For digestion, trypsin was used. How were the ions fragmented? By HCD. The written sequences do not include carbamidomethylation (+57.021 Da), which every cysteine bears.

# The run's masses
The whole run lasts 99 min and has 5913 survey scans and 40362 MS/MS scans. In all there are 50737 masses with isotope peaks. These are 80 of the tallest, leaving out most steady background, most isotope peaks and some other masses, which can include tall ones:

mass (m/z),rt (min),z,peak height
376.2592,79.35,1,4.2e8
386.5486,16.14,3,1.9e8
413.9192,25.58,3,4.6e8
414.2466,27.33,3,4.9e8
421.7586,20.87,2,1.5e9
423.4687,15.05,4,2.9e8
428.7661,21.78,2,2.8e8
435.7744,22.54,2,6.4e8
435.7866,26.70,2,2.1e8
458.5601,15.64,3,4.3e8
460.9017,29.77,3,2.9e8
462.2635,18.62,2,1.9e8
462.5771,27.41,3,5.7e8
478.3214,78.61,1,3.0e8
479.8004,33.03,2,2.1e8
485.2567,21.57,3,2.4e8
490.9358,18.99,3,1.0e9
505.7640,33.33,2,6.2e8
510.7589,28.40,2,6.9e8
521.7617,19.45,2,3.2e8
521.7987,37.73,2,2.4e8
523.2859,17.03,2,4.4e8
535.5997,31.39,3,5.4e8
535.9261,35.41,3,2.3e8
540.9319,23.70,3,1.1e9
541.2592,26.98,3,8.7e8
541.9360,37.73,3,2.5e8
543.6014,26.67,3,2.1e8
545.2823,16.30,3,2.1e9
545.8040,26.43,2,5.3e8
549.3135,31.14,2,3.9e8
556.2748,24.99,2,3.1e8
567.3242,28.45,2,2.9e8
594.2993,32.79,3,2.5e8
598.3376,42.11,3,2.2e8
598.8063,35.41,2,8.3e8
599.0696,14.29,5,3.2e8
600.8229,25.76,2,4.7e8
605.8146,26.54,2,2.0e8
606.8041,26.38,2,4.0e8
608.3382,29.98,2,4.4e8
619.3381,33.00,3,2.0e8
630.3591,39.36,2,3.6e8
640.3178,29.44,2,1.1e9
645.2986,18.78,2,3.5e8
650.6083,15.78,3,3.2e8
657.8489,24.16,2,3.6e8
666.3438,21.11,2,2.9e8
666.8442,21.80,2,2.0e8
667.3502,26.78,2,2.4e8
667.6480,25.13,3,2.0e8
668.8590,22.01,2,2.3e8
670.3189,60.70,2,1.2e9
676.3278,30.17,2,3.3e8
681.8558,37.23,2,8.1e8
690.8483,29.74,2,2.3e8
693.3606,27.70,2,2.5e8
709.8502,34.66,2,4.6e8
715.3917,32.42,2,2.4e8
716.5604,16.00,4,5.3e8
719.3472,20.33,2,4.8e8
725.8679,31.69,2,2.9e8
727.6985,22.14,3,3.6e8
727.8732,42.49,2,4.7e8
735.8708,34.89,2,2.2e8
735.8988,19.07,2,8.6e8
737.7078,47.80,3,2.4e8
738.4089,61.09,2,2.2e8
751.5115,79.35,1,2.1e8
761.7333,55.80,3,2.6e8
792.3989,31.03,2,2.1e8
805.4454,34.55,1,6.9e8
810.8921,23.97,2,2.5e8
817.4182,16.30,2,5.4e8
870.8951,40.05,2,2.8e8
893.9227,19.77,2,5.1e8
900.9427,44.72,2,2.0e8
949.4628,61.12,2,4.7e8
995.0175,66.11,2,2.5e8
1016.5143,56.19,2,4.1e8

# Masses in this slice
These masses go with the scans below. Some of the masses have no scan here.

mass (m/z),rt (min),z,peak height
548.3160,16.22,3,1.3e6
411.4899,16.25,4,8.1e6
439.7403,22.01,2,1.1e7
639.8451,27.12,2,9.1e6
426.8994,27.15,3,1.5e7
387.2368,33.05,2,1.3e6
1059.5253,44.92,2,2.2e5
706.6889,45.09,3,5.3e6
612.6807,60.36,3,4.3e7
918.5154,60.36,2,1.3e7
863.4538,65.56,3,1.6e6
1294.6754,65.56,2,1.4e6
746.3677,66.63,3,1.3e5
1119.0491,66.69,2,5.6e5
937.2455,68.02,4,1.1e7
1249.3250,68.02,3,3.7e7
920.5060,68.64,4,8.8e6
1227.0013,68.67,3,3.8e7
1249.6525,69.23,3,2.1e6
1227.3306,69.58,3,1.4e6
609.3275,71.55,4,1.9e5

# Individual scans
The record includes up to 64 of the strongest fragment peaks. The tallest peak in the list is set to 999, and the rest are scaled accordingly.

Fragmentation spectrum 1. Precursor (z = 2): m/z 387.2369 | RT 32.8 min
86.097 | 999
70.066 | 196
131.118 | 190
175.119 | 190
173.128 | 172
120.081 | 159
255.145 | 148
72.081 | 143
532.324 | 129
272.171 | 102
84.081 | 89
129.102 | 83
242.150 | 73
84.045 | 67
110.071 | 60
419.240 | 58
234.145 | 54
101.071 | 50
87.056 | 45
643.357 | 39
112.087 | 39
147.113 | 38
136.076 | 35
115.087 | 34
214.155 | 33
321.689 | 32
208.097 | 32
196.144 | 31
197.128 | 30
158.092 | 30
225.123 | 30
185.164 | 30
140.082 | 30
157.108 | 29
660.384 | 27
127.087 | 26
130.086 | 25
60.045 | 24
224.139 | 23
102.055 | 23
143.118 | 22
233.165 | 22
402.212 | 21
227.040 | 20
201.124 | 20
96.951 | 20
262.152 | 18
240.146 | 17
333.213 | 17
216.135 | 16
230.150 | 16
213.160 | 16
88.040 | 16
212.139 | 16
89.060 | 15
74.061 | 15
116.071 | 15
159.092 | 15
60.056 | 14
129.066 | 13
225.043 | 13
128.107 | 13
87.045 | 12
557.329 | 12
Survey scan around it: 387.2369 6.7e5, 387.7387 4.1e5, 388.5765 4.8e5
Fragment matches: 175.119 -> y1, 419.240 -> y3, 532.324 -> y4, 660.384 -> y6, 242.150 -> b3, 157.108 -> y1-H2O, 158.092 -> y1-NH3, 402.212 -> y3-NH3, 643.357 -> y6-NH3, 224.139 -> b3-H2O, 143.118 -> a2, 214.155 -> a3, 101.071 -> internal-GA-CO, 129.066 -> internal-GA, 86.097 -> imm L/I, 112.087 -> imm R-NH3
Matches:
#1 IGALMLR (90%)

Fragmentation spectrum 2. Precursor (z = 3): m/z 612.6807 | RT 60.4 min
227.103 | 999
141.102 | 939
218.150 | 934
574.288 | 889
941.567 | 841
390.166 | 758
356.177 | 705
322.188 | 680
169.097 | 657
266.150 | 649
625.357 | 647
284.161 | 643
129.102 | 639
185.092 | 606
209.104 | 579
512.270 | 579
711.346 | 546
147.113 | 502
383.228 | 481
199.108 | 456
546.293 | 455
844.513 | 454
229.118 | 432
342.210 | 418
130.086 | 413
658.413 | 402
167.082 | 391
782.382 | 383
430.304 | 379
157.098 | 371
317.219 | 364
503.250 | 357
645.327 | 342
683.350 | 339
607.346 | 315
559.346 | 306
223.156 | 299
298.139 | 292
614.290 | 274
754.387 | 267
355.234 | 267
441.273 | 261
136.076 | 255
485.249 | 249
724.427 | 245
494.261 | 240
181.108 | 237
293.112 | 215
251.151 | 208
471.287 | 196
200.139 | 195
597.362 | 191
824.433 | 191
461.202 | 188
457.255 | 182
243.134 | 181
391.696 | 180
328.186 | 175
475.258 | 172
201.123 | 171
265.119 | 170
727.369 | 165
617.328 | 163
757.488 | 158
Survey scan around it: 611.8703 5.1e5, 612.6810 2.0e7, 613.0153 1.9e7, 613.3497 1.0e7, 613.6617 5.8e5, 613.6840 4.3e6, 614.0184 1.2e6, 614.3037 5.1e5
Fragment matches: 147.113 -> y1, 218.150 -> y2, 317.219 -> y3, 430.304 -> y4, 559.346 -> y5, 658.413 -> y6, 757.488 -> y7, 844.513 -> y8, 941.567 -> y9, 471.287 -> y9^2+, 169.097 -> b2, 298.139 -> b3, 461.202 -> b4, 574.288 -> b5, 645.327 -> b6, 782.382 -> b7, 391.696 -> b7^2+, 129.102 -> y1-H2O, 130.086 -> y1-NH3, 200.139 -> y2-H2O, 201.123 -> y2-NH3, 141.102 -> a2, 546.293 -> a5, 617.328 -> a6, 754.387 -> a7, 266.150 -> internal-PSV-H2O, 284.161 -> internal-PSV, 322.188 -> internal-LAH, 328.186 -> internal-VVE, 383.228 -> internal-PSVV, 390.166 -> internal-PEY, 441.273 -> internal-VVEL, 485.249 -> internal-YLAH, 503.250 -> internal-PEYL, 512.270 -> internal-PSVVE, 625.357 -> internal-PSVVEL, 711.346 -> internal-PEYLAH, 136.076 -> imm Y
Matches:
#1 APEYLAHIPSVVELVAK (99%)

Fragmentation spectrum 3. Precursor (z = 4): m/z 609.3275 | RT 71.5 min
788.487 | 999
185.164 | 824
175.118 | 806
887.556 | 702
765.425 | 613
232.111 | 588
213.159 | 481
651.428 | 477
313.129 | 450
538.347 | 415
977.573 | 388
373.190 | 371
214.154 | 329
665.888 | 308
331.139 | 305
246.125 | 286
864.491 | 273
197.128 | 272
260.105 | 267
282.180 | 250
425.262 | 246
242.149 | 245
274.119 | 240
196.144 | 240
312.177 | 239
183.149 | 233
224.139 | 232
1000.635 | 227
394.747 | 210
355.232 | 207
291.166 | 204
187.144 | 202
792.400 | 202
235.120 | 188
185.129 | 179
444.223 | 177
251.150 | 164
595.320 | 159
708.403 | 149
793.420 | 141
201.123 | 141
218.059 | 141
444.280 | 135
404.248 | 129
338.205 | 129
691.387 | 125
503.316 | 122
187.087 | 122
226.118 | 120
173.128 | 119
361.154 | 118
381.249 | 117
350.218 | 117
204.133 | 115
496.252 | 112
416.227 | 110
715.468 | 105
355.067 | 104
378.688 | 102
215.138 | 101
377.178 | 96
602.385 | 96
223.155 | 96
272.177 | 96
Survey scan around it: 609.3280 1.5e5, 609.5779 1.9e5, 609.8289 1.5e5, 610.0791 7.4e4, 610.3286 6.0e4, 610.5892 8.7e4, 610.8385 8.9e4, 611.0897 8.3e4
Fragment matches: 175.118 -> y1, 312.177 -> y2, 425.262 -> y3, 538.347 -> y4, 651.428 -> y5, 788.487 -> y6, 394.747 -> y6^2+, 887.556 -> y7, 444.280 -> y7^2+, 1000.635 -> y8, 665.888 -> y11^2+, 213.159 -> b2, 373.190 -> b3, 185.164 -> a2, 313.129 -> internal-GSW-H2O, 331.139 -> internal-GSW, 350.218 -> internal-LVH, 361.154 -> internal-CVT, 444.223 -> internal-IGSW
Matches:
#1 LVCVTGGSGCIGSWLVHLLLHR (99%)

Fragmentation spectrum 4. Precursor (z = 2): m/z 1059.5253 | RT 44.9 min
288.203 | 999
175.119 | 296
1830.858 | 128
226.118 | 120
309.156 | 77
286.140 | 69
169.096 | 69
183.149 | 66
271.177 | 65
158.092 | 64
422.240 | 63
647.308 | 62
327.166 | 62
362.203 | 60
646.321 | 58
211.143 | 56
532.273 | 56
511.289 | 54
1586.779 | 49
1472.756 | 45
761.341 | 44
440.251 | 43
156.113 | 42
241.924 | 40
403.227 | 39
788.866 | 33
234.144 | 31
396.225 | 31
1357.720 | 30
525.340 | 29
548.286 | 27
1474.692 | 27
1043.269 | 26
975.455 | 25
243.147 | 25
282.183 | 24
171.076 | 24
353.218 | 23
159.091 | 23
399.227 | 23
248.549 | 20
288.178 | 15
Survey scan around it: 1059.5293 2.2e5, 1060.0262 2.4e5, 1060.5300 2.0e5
Fragment matches: 175.119 -> y1, 288.203 -> y2, 403.227 -> y3, 532.273 -> y4, 646.321 -> y5, 761.341 -> y6, 211.143 -> b2, 282.183 -> b3, 440.251 -> b5, 1357.720 -> b13, 1472.756 -> b14, 1586.779 -> b15, 1830.858 -> b17, 158.092 -> y1-NH3, 271.177 -> y2-NH3, 422.240 -> b5-H2O, 183.149 -> a2, 169.096 -> internal-PA, 226.118 -> internal-PAG, 327.166 -> internal-PAGT, 511.289 -> internal-PAGTIA
Matches:
#1 LPAGTIAYLAN(deam)RDDNEDLR (85%)

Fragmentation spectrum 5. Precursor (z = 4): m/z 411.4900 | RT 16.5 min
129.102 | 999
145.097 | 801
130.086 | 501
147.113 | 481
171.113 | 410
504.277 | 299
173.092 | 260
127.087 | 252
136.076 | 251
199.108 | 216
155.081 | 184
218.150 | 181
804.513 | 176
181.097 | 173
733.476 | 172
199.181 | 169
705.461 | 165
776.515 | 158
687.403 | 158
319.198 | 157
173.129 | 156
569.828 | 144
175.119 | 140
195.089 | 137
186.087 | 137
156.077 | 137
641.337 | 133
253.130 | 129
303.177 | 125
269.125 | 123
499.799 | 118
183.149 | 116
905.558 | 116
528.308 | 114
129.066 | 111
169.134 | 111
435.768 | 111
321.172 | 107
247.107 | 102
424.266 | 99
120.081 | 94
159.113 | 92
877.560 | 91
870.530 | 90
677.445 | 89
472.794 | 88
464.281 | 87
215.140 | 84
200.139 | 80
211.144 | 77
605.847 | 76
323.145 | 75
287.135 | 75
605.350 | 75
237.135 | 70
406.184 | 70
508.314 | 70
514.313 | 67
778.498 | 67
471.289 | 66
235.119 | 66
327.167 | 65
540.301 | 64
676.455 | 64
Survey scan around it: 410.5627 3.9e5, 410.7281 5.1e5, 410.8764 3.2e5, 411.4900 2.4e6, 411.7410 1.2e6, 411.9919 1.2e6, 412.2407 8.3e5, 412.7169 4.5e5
Fragment matches: 147.113 -> y1, 218.150 -> y2, 319.198 -> y3, 504.277 -> y5, 641.337 -> y6, 321.172 -> y6^2+, 687.403 -> y13^2+, 199.108 -> b2, 327.167 -> b4, 129.102 -> y1-H2O, 130.086 -> y1-NH3, 200.139 -> y2-H2O, 181.097 -> b2-H2O, 171.113 -> a2, 269.125 -> internal-GQT-H2O, 287.135 -> internal-GQT, 323.145 -> internal-HGQ, 424.266 -> internal-GPLR, 676.455 -> internal-PLRPIV
Matches:
#1 PTAGPLRPIVHGQTAK (99%)

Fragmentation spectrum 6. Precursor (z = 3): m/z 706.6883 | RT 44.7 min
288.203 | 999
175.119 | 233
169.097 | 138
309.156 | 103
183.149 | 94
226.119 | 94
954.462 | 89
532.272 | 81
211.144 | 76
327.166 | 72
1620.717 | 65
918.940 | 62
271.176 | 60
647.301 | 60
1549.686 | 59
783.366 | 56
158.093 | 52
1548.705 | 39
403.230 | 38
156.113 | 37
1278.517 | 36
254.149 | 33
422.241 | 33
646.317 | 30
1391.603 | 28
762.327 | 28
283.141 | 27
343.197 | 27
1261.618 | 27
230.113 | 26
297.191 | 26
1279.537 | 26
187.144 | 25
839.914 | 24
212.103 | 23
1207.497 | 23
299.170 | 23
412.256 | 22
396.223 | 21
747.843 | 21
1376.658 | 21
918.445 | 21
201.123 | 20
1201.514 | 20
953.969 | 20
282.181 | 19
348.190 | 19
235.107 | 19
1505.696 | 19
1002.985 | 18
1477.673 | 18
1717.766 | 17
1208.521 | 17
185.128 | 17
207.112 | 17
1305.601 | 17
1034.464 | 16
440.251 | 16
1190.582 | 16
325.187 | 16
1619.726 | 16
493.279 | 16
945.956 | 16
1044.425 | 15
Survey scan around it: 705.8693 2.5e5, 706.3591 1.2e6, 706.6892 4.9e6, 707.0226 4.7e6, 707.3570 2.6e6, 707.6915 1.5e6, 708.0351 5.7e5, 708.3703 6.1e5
The same neutral mass as scan 4, at another charge and at about the same time. A modification may sit on another residue here, which would move the fragments between the two sites. Shared peaks include that scan's b2, b3, b5, y1, y2, y3 and y4.
Fragment matches: 175.119 -> y1, 288.203 -> y2, 403.230 -> y3, 532.272 -> y4, 647.301 -> y5, 762.327 -> y6, 747.843 -> y12^2+, 783.366 -> y13^2+, 918.940 -> y16^2+, 954.462 -> y17^2+, 1002.985 -> y18^2+, 211.144 -> b2, 282.181 -> b3, 440.251 -> b5, 158.093 -> y1-NH3, 271.176 -> y2-NH3, 1201.514 -> y10-NH3, 1548.705 -> y13-NH3, 422.241 -> b5-H2O, 183.149 -> a2, 412.256 -> a5, 169.097 -> internal-PA, 185.128 -> internal-IA, 207.112 -> internal-AY-CO, 212.103 -> internal-AGT-H2O, 226.119 -> internal-PAG, 230.113 -> internal-AGT, 235.107 -> internal-AY, 299.170 -> internal-LAN, 327.166 -> internal-PAGT, 343.197 -> internal-AGTI, 348.190 -> internal-IAY
Matches:
#1 LPAGTIAYLANRDDN(deam)EDLR (95%)

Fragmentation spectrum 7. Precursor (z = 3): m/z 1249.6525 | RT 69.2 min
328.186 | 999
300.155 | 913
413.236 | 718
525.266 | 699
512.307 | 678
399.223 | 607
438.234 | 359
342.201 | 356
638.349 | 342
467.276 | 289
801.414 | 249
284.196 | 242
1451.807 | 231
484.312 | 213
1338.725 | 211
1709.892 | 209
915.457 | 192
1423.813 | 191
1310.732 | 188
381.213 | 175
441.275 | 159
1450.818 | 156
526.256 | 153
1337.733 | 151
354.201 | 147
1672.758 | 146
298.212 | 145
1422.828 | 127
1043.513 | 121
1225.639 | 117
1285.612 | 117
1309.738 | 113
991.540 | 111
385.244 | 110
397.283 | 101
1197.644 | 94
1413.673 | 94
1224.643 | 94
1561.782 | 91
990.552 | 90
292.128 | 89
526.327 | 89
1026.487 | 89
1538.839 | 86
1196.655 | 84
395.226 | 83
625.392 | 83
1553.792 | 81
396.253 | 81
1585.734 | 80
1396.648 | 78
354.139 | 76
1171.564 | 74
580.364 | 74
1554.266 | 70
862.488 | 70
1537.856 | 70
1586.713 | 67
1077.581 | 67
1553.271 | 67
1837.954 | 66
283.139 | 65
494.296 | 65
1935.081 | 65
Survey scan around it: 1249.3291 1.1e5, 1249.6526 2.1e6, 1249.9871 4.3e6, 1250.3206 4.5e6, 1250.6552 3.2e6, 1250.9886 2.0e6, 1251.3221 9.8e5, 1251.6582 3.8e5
Fragment matches: 381.213 -> y3, 438.234 -> y4, 525.266 -> y5, 638.349 -> y6, 801.414 -> y7, 915.457 -> y8, 1043.513 -> y9, 1171.564 -> y10, 1285.612 -> y11, 1413.673 -> y12, 1585.734 -> y14, 1672.758 -> y15, 1561.782 -> y28^2+, 328.186 -> b3, 441.275 -> b4, 512.307 -> b5, 625.392 -> b6, 1026.487 -> y9-NH3, 1396.648 -> y12-NH3, 1553.271 -> y28-NH3^2+, 494.296 -> b5-H2O, 484.312 -> a5, 283.139 -> internal-PGQ, 292.128 -> internal-SGF, 298.212 -> internal-LAI, 300.155 -> internal-DLA, 342.201 -> internal-LDL, 413.236 -> internal-LDLA
Matches:
#1 VLDLAIPVNRPGQLQSFLLSGN(deam)QNQQNYLSGFSK (85%)

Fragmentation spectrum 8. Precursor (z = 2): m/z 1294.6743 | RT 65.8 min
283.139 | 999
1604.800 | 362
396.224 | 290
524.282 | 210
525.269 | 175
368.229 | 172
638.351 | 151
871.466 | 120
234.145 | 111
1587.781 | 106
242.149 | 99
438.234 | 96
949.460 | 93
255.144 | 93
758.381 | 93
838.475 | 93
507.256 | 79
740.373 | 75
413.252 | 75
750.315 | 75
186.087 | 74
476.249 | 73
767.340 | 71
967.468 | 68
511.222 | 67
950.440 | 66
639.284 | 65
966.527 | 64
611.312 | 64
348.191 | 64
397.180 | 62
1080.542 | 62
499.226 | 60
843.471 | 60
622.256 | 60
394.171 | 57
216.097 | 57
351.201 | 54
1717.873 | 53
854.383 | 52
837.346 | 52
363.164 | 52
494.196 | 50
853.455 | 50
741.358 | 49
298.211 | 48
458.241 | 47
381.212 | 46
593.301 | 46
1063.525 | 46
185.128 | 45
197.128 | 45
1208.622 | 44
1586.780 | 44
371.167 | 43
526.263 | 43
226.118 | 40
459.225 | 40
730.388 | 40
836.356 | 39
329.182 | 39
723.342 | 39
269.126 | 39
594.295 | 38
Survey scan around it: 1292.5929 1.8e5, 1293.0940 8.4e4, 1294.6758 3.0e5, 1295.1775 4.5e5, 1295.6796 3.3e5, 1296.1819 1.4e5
Fragment matches: 234.145 -> y2, 381.212 -> y3, 438.234 -> y4, 525.269 -> y5, 638.351 -> y6, 966.527 -> y9, 1208.622 -> y11, 1604.800 -> y15, 1717.873 -> y16, 283.139 -> b3, 396.224 -> b4, 524.282 -> b5, 611.312 -> b6, 758.381 -> b7, 871.466 -> b8, 1586.780 -> y15-H2O, 1587.781 -> y15-NH3, 507.256 -> b5-NH3, 593.301 -> b6-H2O, 740.373 -> b7-H2O, 741.358 -> b7-NH3, 853.455 -> b8-H2O, 255.144 -> a3, 368.229 -> a4, 730.388 -> a7, 843.471 -> a8, 186.087 -> internal-GQ, 216.097 -> internal-QS, 242.149 -> internal-QI, 269.126 -> internal-PGN, 329.182 -> internal-IQS, 348.191 -> internal-SFL, 363.164 -> internal-QSF, 371.167 -> internal-QNQ, 397.180 -> internal-PGNQ, 476.249 -> internal-IQSF, 499.226 -> internal-QNQQ, 511.222 -> internal-PGNQN, 639.284 -> internal-PGNQNQ
Matches:
#1 PGQIQSFLLPGNQNQQSILSGFSK (99%)

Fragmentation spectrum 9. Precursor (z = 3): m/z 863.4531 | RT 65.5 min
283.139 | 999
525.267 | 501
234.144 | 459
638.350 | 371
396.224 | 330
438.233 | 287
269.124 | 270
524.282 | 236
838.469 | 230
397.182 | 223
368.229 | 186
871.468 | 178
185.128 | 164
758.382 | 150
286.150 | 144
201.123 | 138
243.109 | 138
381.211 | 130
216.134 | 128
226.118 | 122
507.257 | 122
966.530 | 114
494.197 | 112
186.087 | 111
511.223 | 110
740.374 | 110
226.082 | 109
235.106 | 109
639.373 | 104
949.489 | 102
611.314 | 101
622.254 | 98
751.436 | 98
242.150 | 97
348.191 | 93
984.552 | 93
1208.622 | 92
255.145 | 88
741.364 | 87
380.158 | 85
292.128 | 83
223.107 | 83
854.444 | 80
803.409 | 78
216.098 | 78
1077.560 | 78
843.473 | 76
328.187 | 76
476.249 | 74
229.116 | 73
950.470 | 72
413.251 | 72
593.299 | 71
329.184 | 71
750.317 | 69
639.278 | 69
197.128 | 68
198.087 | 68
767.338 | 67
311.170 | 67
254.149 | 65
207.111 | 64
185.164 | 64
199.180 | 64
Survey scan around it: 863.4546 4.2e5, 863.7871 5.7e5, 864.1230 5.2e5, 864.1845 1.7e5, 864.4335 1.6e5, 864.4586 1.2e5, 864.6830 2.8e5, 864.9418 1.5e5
The same neutral mass as scan 8, at another charge and at about the same time. Shared peaks include scan 8's b8, y2, y3, y4, y5, y6, y9 and y11.
Fragment matches: 234.144 -> y2, 381.211 -> y3, 438.233 -> y4, 525.267 -> y5, 638.350 -> y6, 751.436 -> y7, 838.469 -> y8, 966.530 -> y9, 1208.622 -> y11, 283.139 -> b3, 396.224 -> b4, 524.282 -> b5, 611.314 -> b6, 758.382 -> b7, 871.468 -> b8, 984.552 -> b9, 216.134 -> y2-H2O, 311.170 -> y6-NH3^2+, 949.489 -> y9-NH3, 1077.560 -> y10-NH3, 507.257 -> b5-NH3, 593.299 -> b6-H2O, 740.374 -> b7-H2O, 741.364 -> b7-NH3, 854.444 -> b8-NH3, 255.145 -> a3, 368.229 -> a4, 843.473 -> a8, 186.087 -> internal-GQ, 198.087 -> internal-QS-H2O, 201.123 -> internal-SI, 207.111 -> internal-SF-CO, 216.098 -> internal-QS, 235.106 -> internal-SF, 242.150 -> internal-QI, 243.109 -> internal-NQ, 269.124 -> internal-PGN, 292.128 -> internal-SGF, 329.184 -> internal-IQS, 348.191 -> internal-SFL, 397.182 -> internal-PGNQ, 476.249 -> internal-IQSF, 511.223 -> internal-PGNQN
Matches:
#1 PGQIQSFLLPGNQNQQSILSGFSK (99%)

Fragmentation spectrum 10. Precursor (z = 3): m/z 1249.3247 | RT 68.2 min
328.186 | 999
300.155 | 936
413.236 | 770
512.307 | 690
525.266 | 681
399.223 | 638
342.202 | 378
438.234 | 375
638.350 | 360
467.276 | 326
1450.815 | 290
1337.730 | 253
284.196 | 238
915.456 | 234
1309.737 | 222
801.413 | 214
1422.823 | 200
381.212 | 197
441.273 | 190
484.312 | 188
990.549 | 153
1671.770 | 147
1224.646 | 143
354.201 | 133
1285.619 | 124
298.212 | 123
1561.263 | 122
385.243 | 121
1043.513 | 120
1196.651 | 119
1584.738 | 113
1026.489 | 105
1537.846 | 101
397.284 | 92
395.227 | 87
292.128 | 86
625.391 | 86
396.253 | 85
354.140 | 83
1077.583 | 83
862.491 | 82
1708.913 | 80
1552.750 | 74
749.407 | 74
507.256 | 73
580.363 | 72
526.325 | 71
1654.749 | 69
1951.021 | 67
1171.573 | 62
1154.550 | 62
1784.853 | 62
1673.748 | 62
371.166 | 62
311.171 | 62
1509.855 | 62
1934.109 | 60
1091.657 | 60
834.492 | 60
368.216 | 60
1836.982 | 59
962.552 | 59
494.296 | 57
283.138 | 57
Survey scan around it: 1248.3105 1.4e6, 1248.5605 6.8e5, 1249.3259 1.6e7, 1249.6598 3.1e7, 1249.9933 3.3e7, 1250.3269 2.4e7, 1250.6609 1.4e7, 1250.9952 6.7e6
Compared with scan 7, this peptide measures about 0.98 Da lighter. Shared peaks include that scan's y4, y5, y6, y7, y8, y9, y10 and y11. Shifted by that mass: that scan's y14 to 1584.738, y15 to 1671.770.
Fragment matches: 381.212 -> y3, 438.234 -> y4, 525.266 -> y5, 638.350 -> y6, 801.413 -> y7, 915.456 -> y8, 1043.513 -> y9, 1171.573 -> y10, 1285.619 -> y11, 1584.738 -> y14, 1671.770 -> y15, 1784.853 -> y16, 328.186 -> b3, 441.273 -> b4, 512.307 -> b5, 625.391 -> b6, 1091.657 -> b10, 507.256 -> y5-H2O, 1026.489 -> y9-NH3, 1154.550 -> y10-NH3, 1654.749 -> y15-NH3, 494.296 -> b5-H2O, 484.312 -> a5, 283.138 -> internal-PGQ, 292.128 -> internal-SGF, 298.212 -> internal-LAI, 300.155 -> internal-DLA, 311.171 -> internal-PVN, 342.202 -> internal-LDL, 371.166 -> internal-QNQ, 413.236 -> internal-LDLA
Matches:
#1 VLDLAIPVNRPGQLQSFLLSGNQNQQNYLSGFSK (99%)

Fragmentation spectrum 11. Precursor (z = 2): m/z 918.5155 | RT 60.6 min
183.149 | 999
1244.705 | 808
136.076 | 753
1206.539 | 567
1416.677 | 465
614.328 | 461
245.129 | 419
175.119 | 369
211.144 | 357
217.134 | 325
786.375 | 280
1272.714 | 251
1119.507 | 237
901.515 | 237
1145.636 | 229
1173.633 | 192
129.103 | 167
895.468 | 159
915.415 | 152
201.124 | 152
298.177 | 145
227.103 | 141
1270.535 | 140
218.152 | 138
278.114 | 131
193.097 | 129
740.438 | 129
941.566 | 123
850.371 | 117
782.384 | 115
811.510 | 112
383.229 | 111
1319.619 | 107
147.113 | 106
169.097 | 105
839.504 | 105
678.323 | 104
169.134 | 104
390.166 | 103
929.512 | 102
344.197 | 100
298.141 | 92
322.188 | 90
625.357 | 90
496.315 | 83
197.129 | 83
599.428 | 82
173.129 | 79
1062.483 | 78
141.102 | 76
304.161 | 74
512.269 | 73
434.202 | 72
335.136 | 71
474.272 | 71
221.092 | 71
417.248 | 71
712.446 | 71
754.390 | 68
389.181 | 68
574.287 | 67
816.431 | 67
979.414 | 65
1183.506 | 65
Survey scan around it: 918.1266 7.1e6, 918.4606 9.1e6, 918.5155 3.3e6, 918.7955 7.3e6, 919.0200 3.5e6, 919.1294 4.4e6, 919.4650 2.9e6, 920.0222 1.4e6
Same neutral mass as scan 2, at another charge and at about the same time. Recurring here: scan 2's b2, b3, b5, b7, y1, y2 and y9.
Fragment matches: 147.113 -> y1, 218.152 -> y2, 941.566 -> y9, 169.097 -> b2, 298.141 -> b3, 574.287 -> b5, 782.384 -> b7, 895.468 -> b8, 129.103 -> y1-H2O, 201.124 -> y2-NH3, 141.102 -> a2, 754.390 -> a7, 136.076 -> imm Y
Matches:
#1 APEYLAHIPSVVELVAK (90%)

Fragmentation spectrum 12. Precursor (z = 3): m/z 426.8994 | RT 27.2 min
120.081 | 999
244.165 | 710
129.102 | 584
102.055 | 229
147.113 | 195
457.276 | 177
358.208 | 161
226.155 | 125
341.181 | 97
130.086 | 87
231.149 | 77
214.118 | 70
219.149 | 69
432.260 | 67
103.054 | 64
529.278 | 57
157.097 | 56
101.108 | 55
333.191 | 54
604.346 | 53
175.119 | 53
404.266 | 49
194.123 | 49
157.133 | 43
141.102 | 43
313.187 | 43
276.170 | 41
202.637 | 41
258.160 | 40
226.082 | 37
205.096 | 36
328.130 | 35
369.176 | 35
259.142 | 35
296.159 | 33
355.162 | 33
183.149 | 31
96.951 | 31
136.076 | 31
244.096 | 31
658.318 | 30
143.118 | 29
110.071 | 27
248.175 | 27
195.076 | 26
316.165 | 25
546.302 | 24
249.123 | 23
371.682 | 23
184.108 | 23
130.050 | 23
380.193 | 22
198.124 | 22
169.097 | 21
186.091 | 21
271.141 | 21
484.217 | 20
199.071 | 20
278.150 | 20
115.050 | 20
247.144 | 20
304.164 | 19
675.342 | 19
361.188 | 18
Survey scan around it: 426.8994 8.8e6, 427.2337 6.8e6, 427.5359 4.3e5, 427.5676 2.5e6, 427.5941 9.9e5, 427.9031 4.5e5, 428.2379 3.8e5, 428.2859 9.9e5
Fragment matches: 147.113 -> y1, 244.165 -> y2, 358.208 -> y3, 457.276 -> y4, 604.346 -> y5, 276.170 -> b2, 333.191 -> b3, 432.260 -> b4, 546.302 -> b5, 675.342 -> b6, 129.102 -> y1-H2O, 130.086 -> y1-NH3, 226.155 -> y2-H2O, 341.181 -> y3-NH3, 258.160 -> b2-H2O, 259.142 -> b2-NH3, 316.165 -> b3-NH3, 529.278 -> b5-NH3, 658.318 -> b6-NH3, 101.108 -> a1, 248.175 -> a2, 404.266 -> a4, 157.097 -> internal-GV, 205.096 -> internal-FG, 214.118 -> internal-VN, 219.149 -> internal-FV-CO, 247.144 -> internal-FV, 271.141 -> internal-GVN, 304.164 -> internal-FGV, 361.188 -> internal-FVN, 102.055 -> imm E, 120.081 -> imm F
Matches:
#1 KFGVNEFVNPK (99%)

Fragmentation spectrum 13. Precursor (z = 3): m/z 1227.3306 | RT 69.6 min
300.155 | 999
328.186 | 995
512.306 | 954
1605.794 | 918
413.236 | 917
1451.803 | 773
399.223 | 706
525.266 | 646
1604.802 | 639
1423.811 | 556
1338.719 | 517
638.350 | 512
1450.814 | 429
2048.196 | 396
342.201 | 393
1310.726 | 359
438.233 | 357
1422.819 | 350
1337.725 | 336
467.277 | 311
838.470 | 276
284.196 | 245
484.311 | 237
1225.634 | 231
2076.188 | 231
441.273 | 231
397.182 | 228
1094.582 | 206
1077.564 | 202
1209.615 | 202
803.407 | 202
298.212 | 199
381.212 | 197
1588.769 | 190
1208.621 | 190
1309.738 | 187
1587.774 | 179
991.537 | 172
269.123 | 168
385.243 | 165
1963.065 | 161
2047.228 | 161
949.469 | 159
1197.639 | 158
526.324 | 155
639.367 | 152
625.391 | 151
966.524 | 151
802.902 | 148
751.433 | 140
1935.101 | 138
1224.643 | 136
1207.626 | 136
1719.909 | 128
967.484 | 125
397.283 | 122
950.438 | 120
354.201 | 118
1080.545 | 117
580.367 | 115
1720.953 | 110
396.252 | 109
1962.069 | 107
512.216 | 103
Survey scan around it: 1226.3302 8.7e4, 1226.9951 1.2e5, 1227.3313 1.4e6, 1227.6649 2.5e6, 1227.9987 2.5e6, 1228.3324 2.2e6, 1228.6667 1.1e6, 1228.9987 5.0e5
Fragment matches: 381.212 -> y3, 438.233 -> y4, 525.266 -> y5, 638.350 -> y6, 751.433 -> y7, 838.470 -> y8, 966.524 -> y9, 1094.582 -> y10, 1208.621 -> y11, 1604.802 -> y15, 802.902 -> y15^2+, 328.186 -> b3, 441.273 -> b4, 512.306 -> b5, 625.391 -> b6, 2076.188 -> b19, 1077.564 -> y10-NH3, 1587.774 -> y15-NH3, 484.311 -> a5, 2048.196 -> a19, 269.123 -> internal-PGN, 298.212 -> internal-LAI, 300.155 -> internal-DLA, 342.201 -> internal-LDL, 397.182 -> internal-PGNQ, 413.236 -> internal-LDLA, 803.407 -> y15^2+ M+1, 1209.615 -> y11 M+1, 1588.769 -> y15-NH3 M+1, 1605.794 -> y15 M+1
Matches:
#1 VLDLAIPVN(deam)RPGQIQSFLLPGNQNQQSILSGFSK (35%)
#2 VLDLAIPVNRPGQIQ(deam)SFLLPGNQNQQSILSGFSK (25%)
#3 VLDLAIPVNRPGQ(deam)IQSFLLPGNQNQQSILSGFSK (15%)

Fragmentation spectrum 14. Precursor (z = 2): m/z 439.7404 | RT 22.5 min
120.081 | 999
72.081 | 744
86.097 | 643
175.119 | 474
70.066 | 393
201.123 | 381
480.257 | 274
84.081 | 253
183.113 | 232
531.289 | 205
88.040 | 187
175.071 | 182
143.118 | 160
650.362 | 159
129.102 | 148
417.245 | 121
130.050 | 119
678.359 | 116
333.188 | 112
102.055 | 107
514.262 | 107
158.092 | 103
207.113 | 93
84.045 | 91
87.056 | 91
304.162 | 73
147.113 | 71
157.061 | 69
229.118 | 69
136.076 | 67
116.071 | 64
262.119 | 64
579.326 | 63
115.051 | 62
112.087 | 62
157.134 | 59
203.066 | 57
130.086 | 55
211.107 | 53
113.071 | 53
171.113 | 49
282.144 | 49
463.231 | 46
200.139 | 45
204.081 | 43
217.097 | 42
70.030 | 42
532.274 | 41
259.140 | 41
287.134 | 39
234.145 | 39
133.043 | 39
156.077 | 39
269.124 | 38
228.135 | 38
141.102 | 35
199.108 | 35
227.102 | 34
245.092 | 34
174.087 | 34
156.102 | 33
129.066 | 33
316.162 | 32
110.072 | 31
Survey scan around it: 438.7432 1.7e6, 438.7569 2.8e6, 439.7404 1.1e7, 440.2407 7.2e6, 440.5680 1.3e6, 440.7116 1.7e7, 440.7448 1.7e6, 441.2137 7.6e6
Fragment matches: 175.119 -> y1, 333.188 -> y3, 480.257 -> y4, 579.326 -> y5, 650.362 -> y6, 229.118 -> b2, 158.092 -> y1-NH3, 259.140 -> y2-NH3, 316.162 -> y3-NH3, 463.231 -> y4-NH3, 211.107 -> b2-H2O, 282.144 -> b3-H2O, 102.055 -> a1, 201.123 -> a2, 143.118 -> internal-VA-CO, 171.113 -> internal-VA, 72.081 -> imm V, 84.045 -> imm E-H2O, 112.087 -> imm R-NH3, 120.081 -> imm F
Matches:
#1 EVAVFGTR (99%)

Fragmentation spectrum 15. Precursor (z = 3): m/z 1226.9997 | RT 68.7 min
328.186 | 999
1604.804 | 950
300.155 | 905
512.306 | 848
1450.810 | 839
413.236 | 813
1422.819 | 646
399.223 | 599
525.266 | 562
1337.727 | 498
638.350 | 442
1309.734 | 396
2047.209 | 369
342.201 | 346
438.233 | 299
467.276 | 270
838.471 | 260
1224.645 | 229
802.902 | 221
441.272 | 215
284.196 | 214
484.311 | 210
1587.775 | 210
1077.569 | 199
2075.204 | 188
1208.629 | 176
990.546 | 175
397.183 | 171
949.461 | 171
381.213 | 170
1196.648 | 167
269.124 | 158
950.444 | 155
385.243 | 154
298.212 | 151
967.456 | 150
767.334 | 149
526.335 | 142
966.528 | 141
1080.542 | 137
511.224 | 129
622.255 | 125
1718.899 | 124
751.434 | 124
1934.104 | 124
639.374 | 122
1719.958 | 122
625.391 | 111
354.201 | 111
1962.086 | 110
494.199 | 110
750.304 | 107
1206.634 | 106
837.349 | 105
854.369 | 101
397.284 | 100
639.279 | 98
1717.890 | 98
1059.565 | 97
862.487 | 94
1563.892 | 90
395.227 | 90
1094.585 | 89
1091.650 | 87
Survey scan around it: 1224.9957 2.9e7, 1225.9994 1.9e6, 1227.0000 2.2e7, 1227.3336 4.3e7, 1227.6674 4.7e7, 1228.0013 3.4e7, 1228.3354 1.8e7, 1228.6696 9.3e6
Compared with scan 9, the neutral mass is about 1090.64 Da heavier. Recurring here: that scan's y3, y4, y5, y6, y7, y8, y9 and y11. Shifted by that mass: that scan's b9 to 2075.204 (b19 here).
Fragment matches: 381.213 -> y3, 438.233 -> y4, 525.266 -> y5, 638.350 -> y6, 751.434 -> y7, 838.471 -> y8, 966.528 -> y9, 1094.585 -> y10, 1208.629 -> y11, 1604.804 -> y15, 802.902 -> y15^2+, 1717.890 -> y16, 328.186 -> b3, 441.272 -> b4, 512.306 -> b5, 625.391 -> b6, 1091.650 -> b10, 2075.204 -> b19, 1077.569 -> y10-NH3, 1587.775 -> y15-NH3, 484.311 -> a5, 2047.209 -> a19, 269.124 -> internal-PGN, 298.212 -> internal-LAI, 300.155 -> internal-DLA, 342.201 -> internal-LDL, 397.183 -> internal-PGNQ, 413.236 -> internal-LDLA, 511.224 -> internal-PGNQN, 639.279 -> internal-PGNQNQ, 1718.899 -> y16 M+1
Matches:
#1 VLDLAIPVNRPGQIQSFLLPGNQNQQSILSGFSK (90%)

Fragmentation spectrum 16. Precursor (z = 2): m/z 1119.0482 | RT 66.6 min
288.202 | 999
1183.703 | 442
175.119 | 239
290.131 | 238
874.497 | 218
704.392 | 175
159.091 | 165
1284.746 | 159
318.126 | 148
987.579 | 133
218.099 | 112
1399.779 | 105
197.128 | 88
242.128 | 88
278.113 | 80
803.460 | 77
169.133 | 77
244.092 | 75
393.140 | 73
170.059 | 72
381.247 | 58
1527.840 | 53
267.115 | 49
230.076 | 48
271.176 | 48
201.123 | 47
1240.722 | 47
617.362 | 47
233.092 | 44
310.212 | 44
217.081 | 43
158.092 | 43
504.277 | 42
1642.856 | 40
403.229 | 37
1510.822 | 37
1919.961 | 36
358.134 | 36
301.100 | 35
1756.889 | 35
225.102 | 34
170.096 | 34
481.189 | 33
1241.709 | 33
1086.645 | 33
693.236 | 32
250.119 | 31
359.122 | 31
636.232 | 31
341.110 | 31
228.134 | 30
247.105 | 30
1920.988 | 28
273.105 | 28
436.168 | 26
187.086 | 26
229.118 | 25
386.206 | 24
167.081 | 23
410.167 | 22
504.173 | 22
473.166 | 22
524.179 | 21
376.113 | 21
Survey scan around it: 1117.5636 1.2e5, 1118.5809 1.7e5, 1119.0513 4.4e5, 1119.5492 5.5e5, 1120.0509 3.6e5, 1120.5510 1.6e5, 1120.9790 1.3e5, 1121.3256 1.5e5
Fragment matches: 175.119 -> y1, 288.202 -> y2, 403.229 -> y3, 504.277 -> y4, 617.362 -> y5, 704.392 -> y6, 803.460 -> y7, 874.497 -> y8, 987.579 -> y9, 1086.645 -> y10, 1183.703 -> y11, 1284.746 -> y12, 1399.779 -> y13, 1527.840 -> y14, 1642.856 -> y15, 1756.889 -> y16, 1919.961 -> y17, 318.126 -> b2, 481.189 -> b3, 158.092 -> y1-NH3, 271.176 -> y2-NH3, 386.206 -> y3-NH3, 693.236 -> b5-NH3, 290.131 -> a2, 169.133 -> internal-PV-CO, 197.128 -> internal-PV, 201.123 -> internal-SL, 217.081 -> internal-DT, 229.118 -> internal-DI, 230.076 -> internal-ND, 244.092 -> internal-DQ, 250.119 -> internal-YN-CO, 278.113 -> internal-YN, 310.212 -> internal-PVI, 358.134 -> internal-NDQ, 381.247 -> internal-PVIA, 393.140 -> internal-YND, 524.179 -> internal-MYND, 159.091 -> imm W
Matches:
#1 WMYNDQDTPVIAVSLTDIR (99%)

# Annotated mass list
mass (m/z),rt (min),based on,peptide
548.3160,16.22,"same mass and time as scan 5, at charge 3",PTAGPLRPIVHGQTAK
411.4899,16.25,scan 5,PTAGPLRPIVHGQTAK
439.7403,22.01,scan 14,EVAVFGTR
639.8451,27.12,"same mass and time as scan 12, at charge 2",KFGVNEFVNPK
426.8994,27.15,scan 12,KFGVNEFVNPK
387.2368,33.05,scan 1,IGALMLR
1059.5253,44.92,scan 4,LPAGTIAYLAN(deam)RDDNEDLR
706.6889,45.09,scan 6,LPAGTIAYLANRDDN(deam)EDLR
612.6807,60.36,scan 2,APEYLAHIPSVVELVAK
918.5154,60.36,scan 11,APEYLAHIPSVVELVAK
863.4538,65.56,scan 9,PGQIQSFLLPGNQNQQSILSGFSK
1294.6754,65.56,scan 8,PGQIQSFLLPGNQNQQSILSGFSK
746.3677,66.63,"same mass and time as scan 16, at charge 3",WMYNDQDTPVIAVSLTDIR
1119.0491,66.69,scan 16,WMYNDQDTPVIAVSLTDIR
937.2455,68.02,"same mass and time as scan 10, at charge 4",VLDLAIPVNRPGQLQSFLLSGNQNQQNYLSGFSK
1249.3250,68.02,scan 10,VLDLAIPVNRPGQLQSFLLSGNQNQQNYLSGFSK
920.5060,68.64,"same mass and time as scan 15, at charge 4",VLDLAIPVNRPGQIQSFLLPGNQNQQSILSGFSK
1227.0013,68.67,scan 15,VLDLAIPVNRPGQIQSFLLPGNQNQQSILSGFSK
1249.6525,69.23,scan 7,VLDLAIPVNRPGQLQSFLLSGN(deam)QNQQNYLSGFSK
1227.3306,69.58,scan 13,VLDLAIPVN(deam)RPGQIQSFLLPGNQNQQSILSGFSK (only a guess)
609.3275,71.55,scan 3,LVCVTGGSGCIGSWLVHLLLHR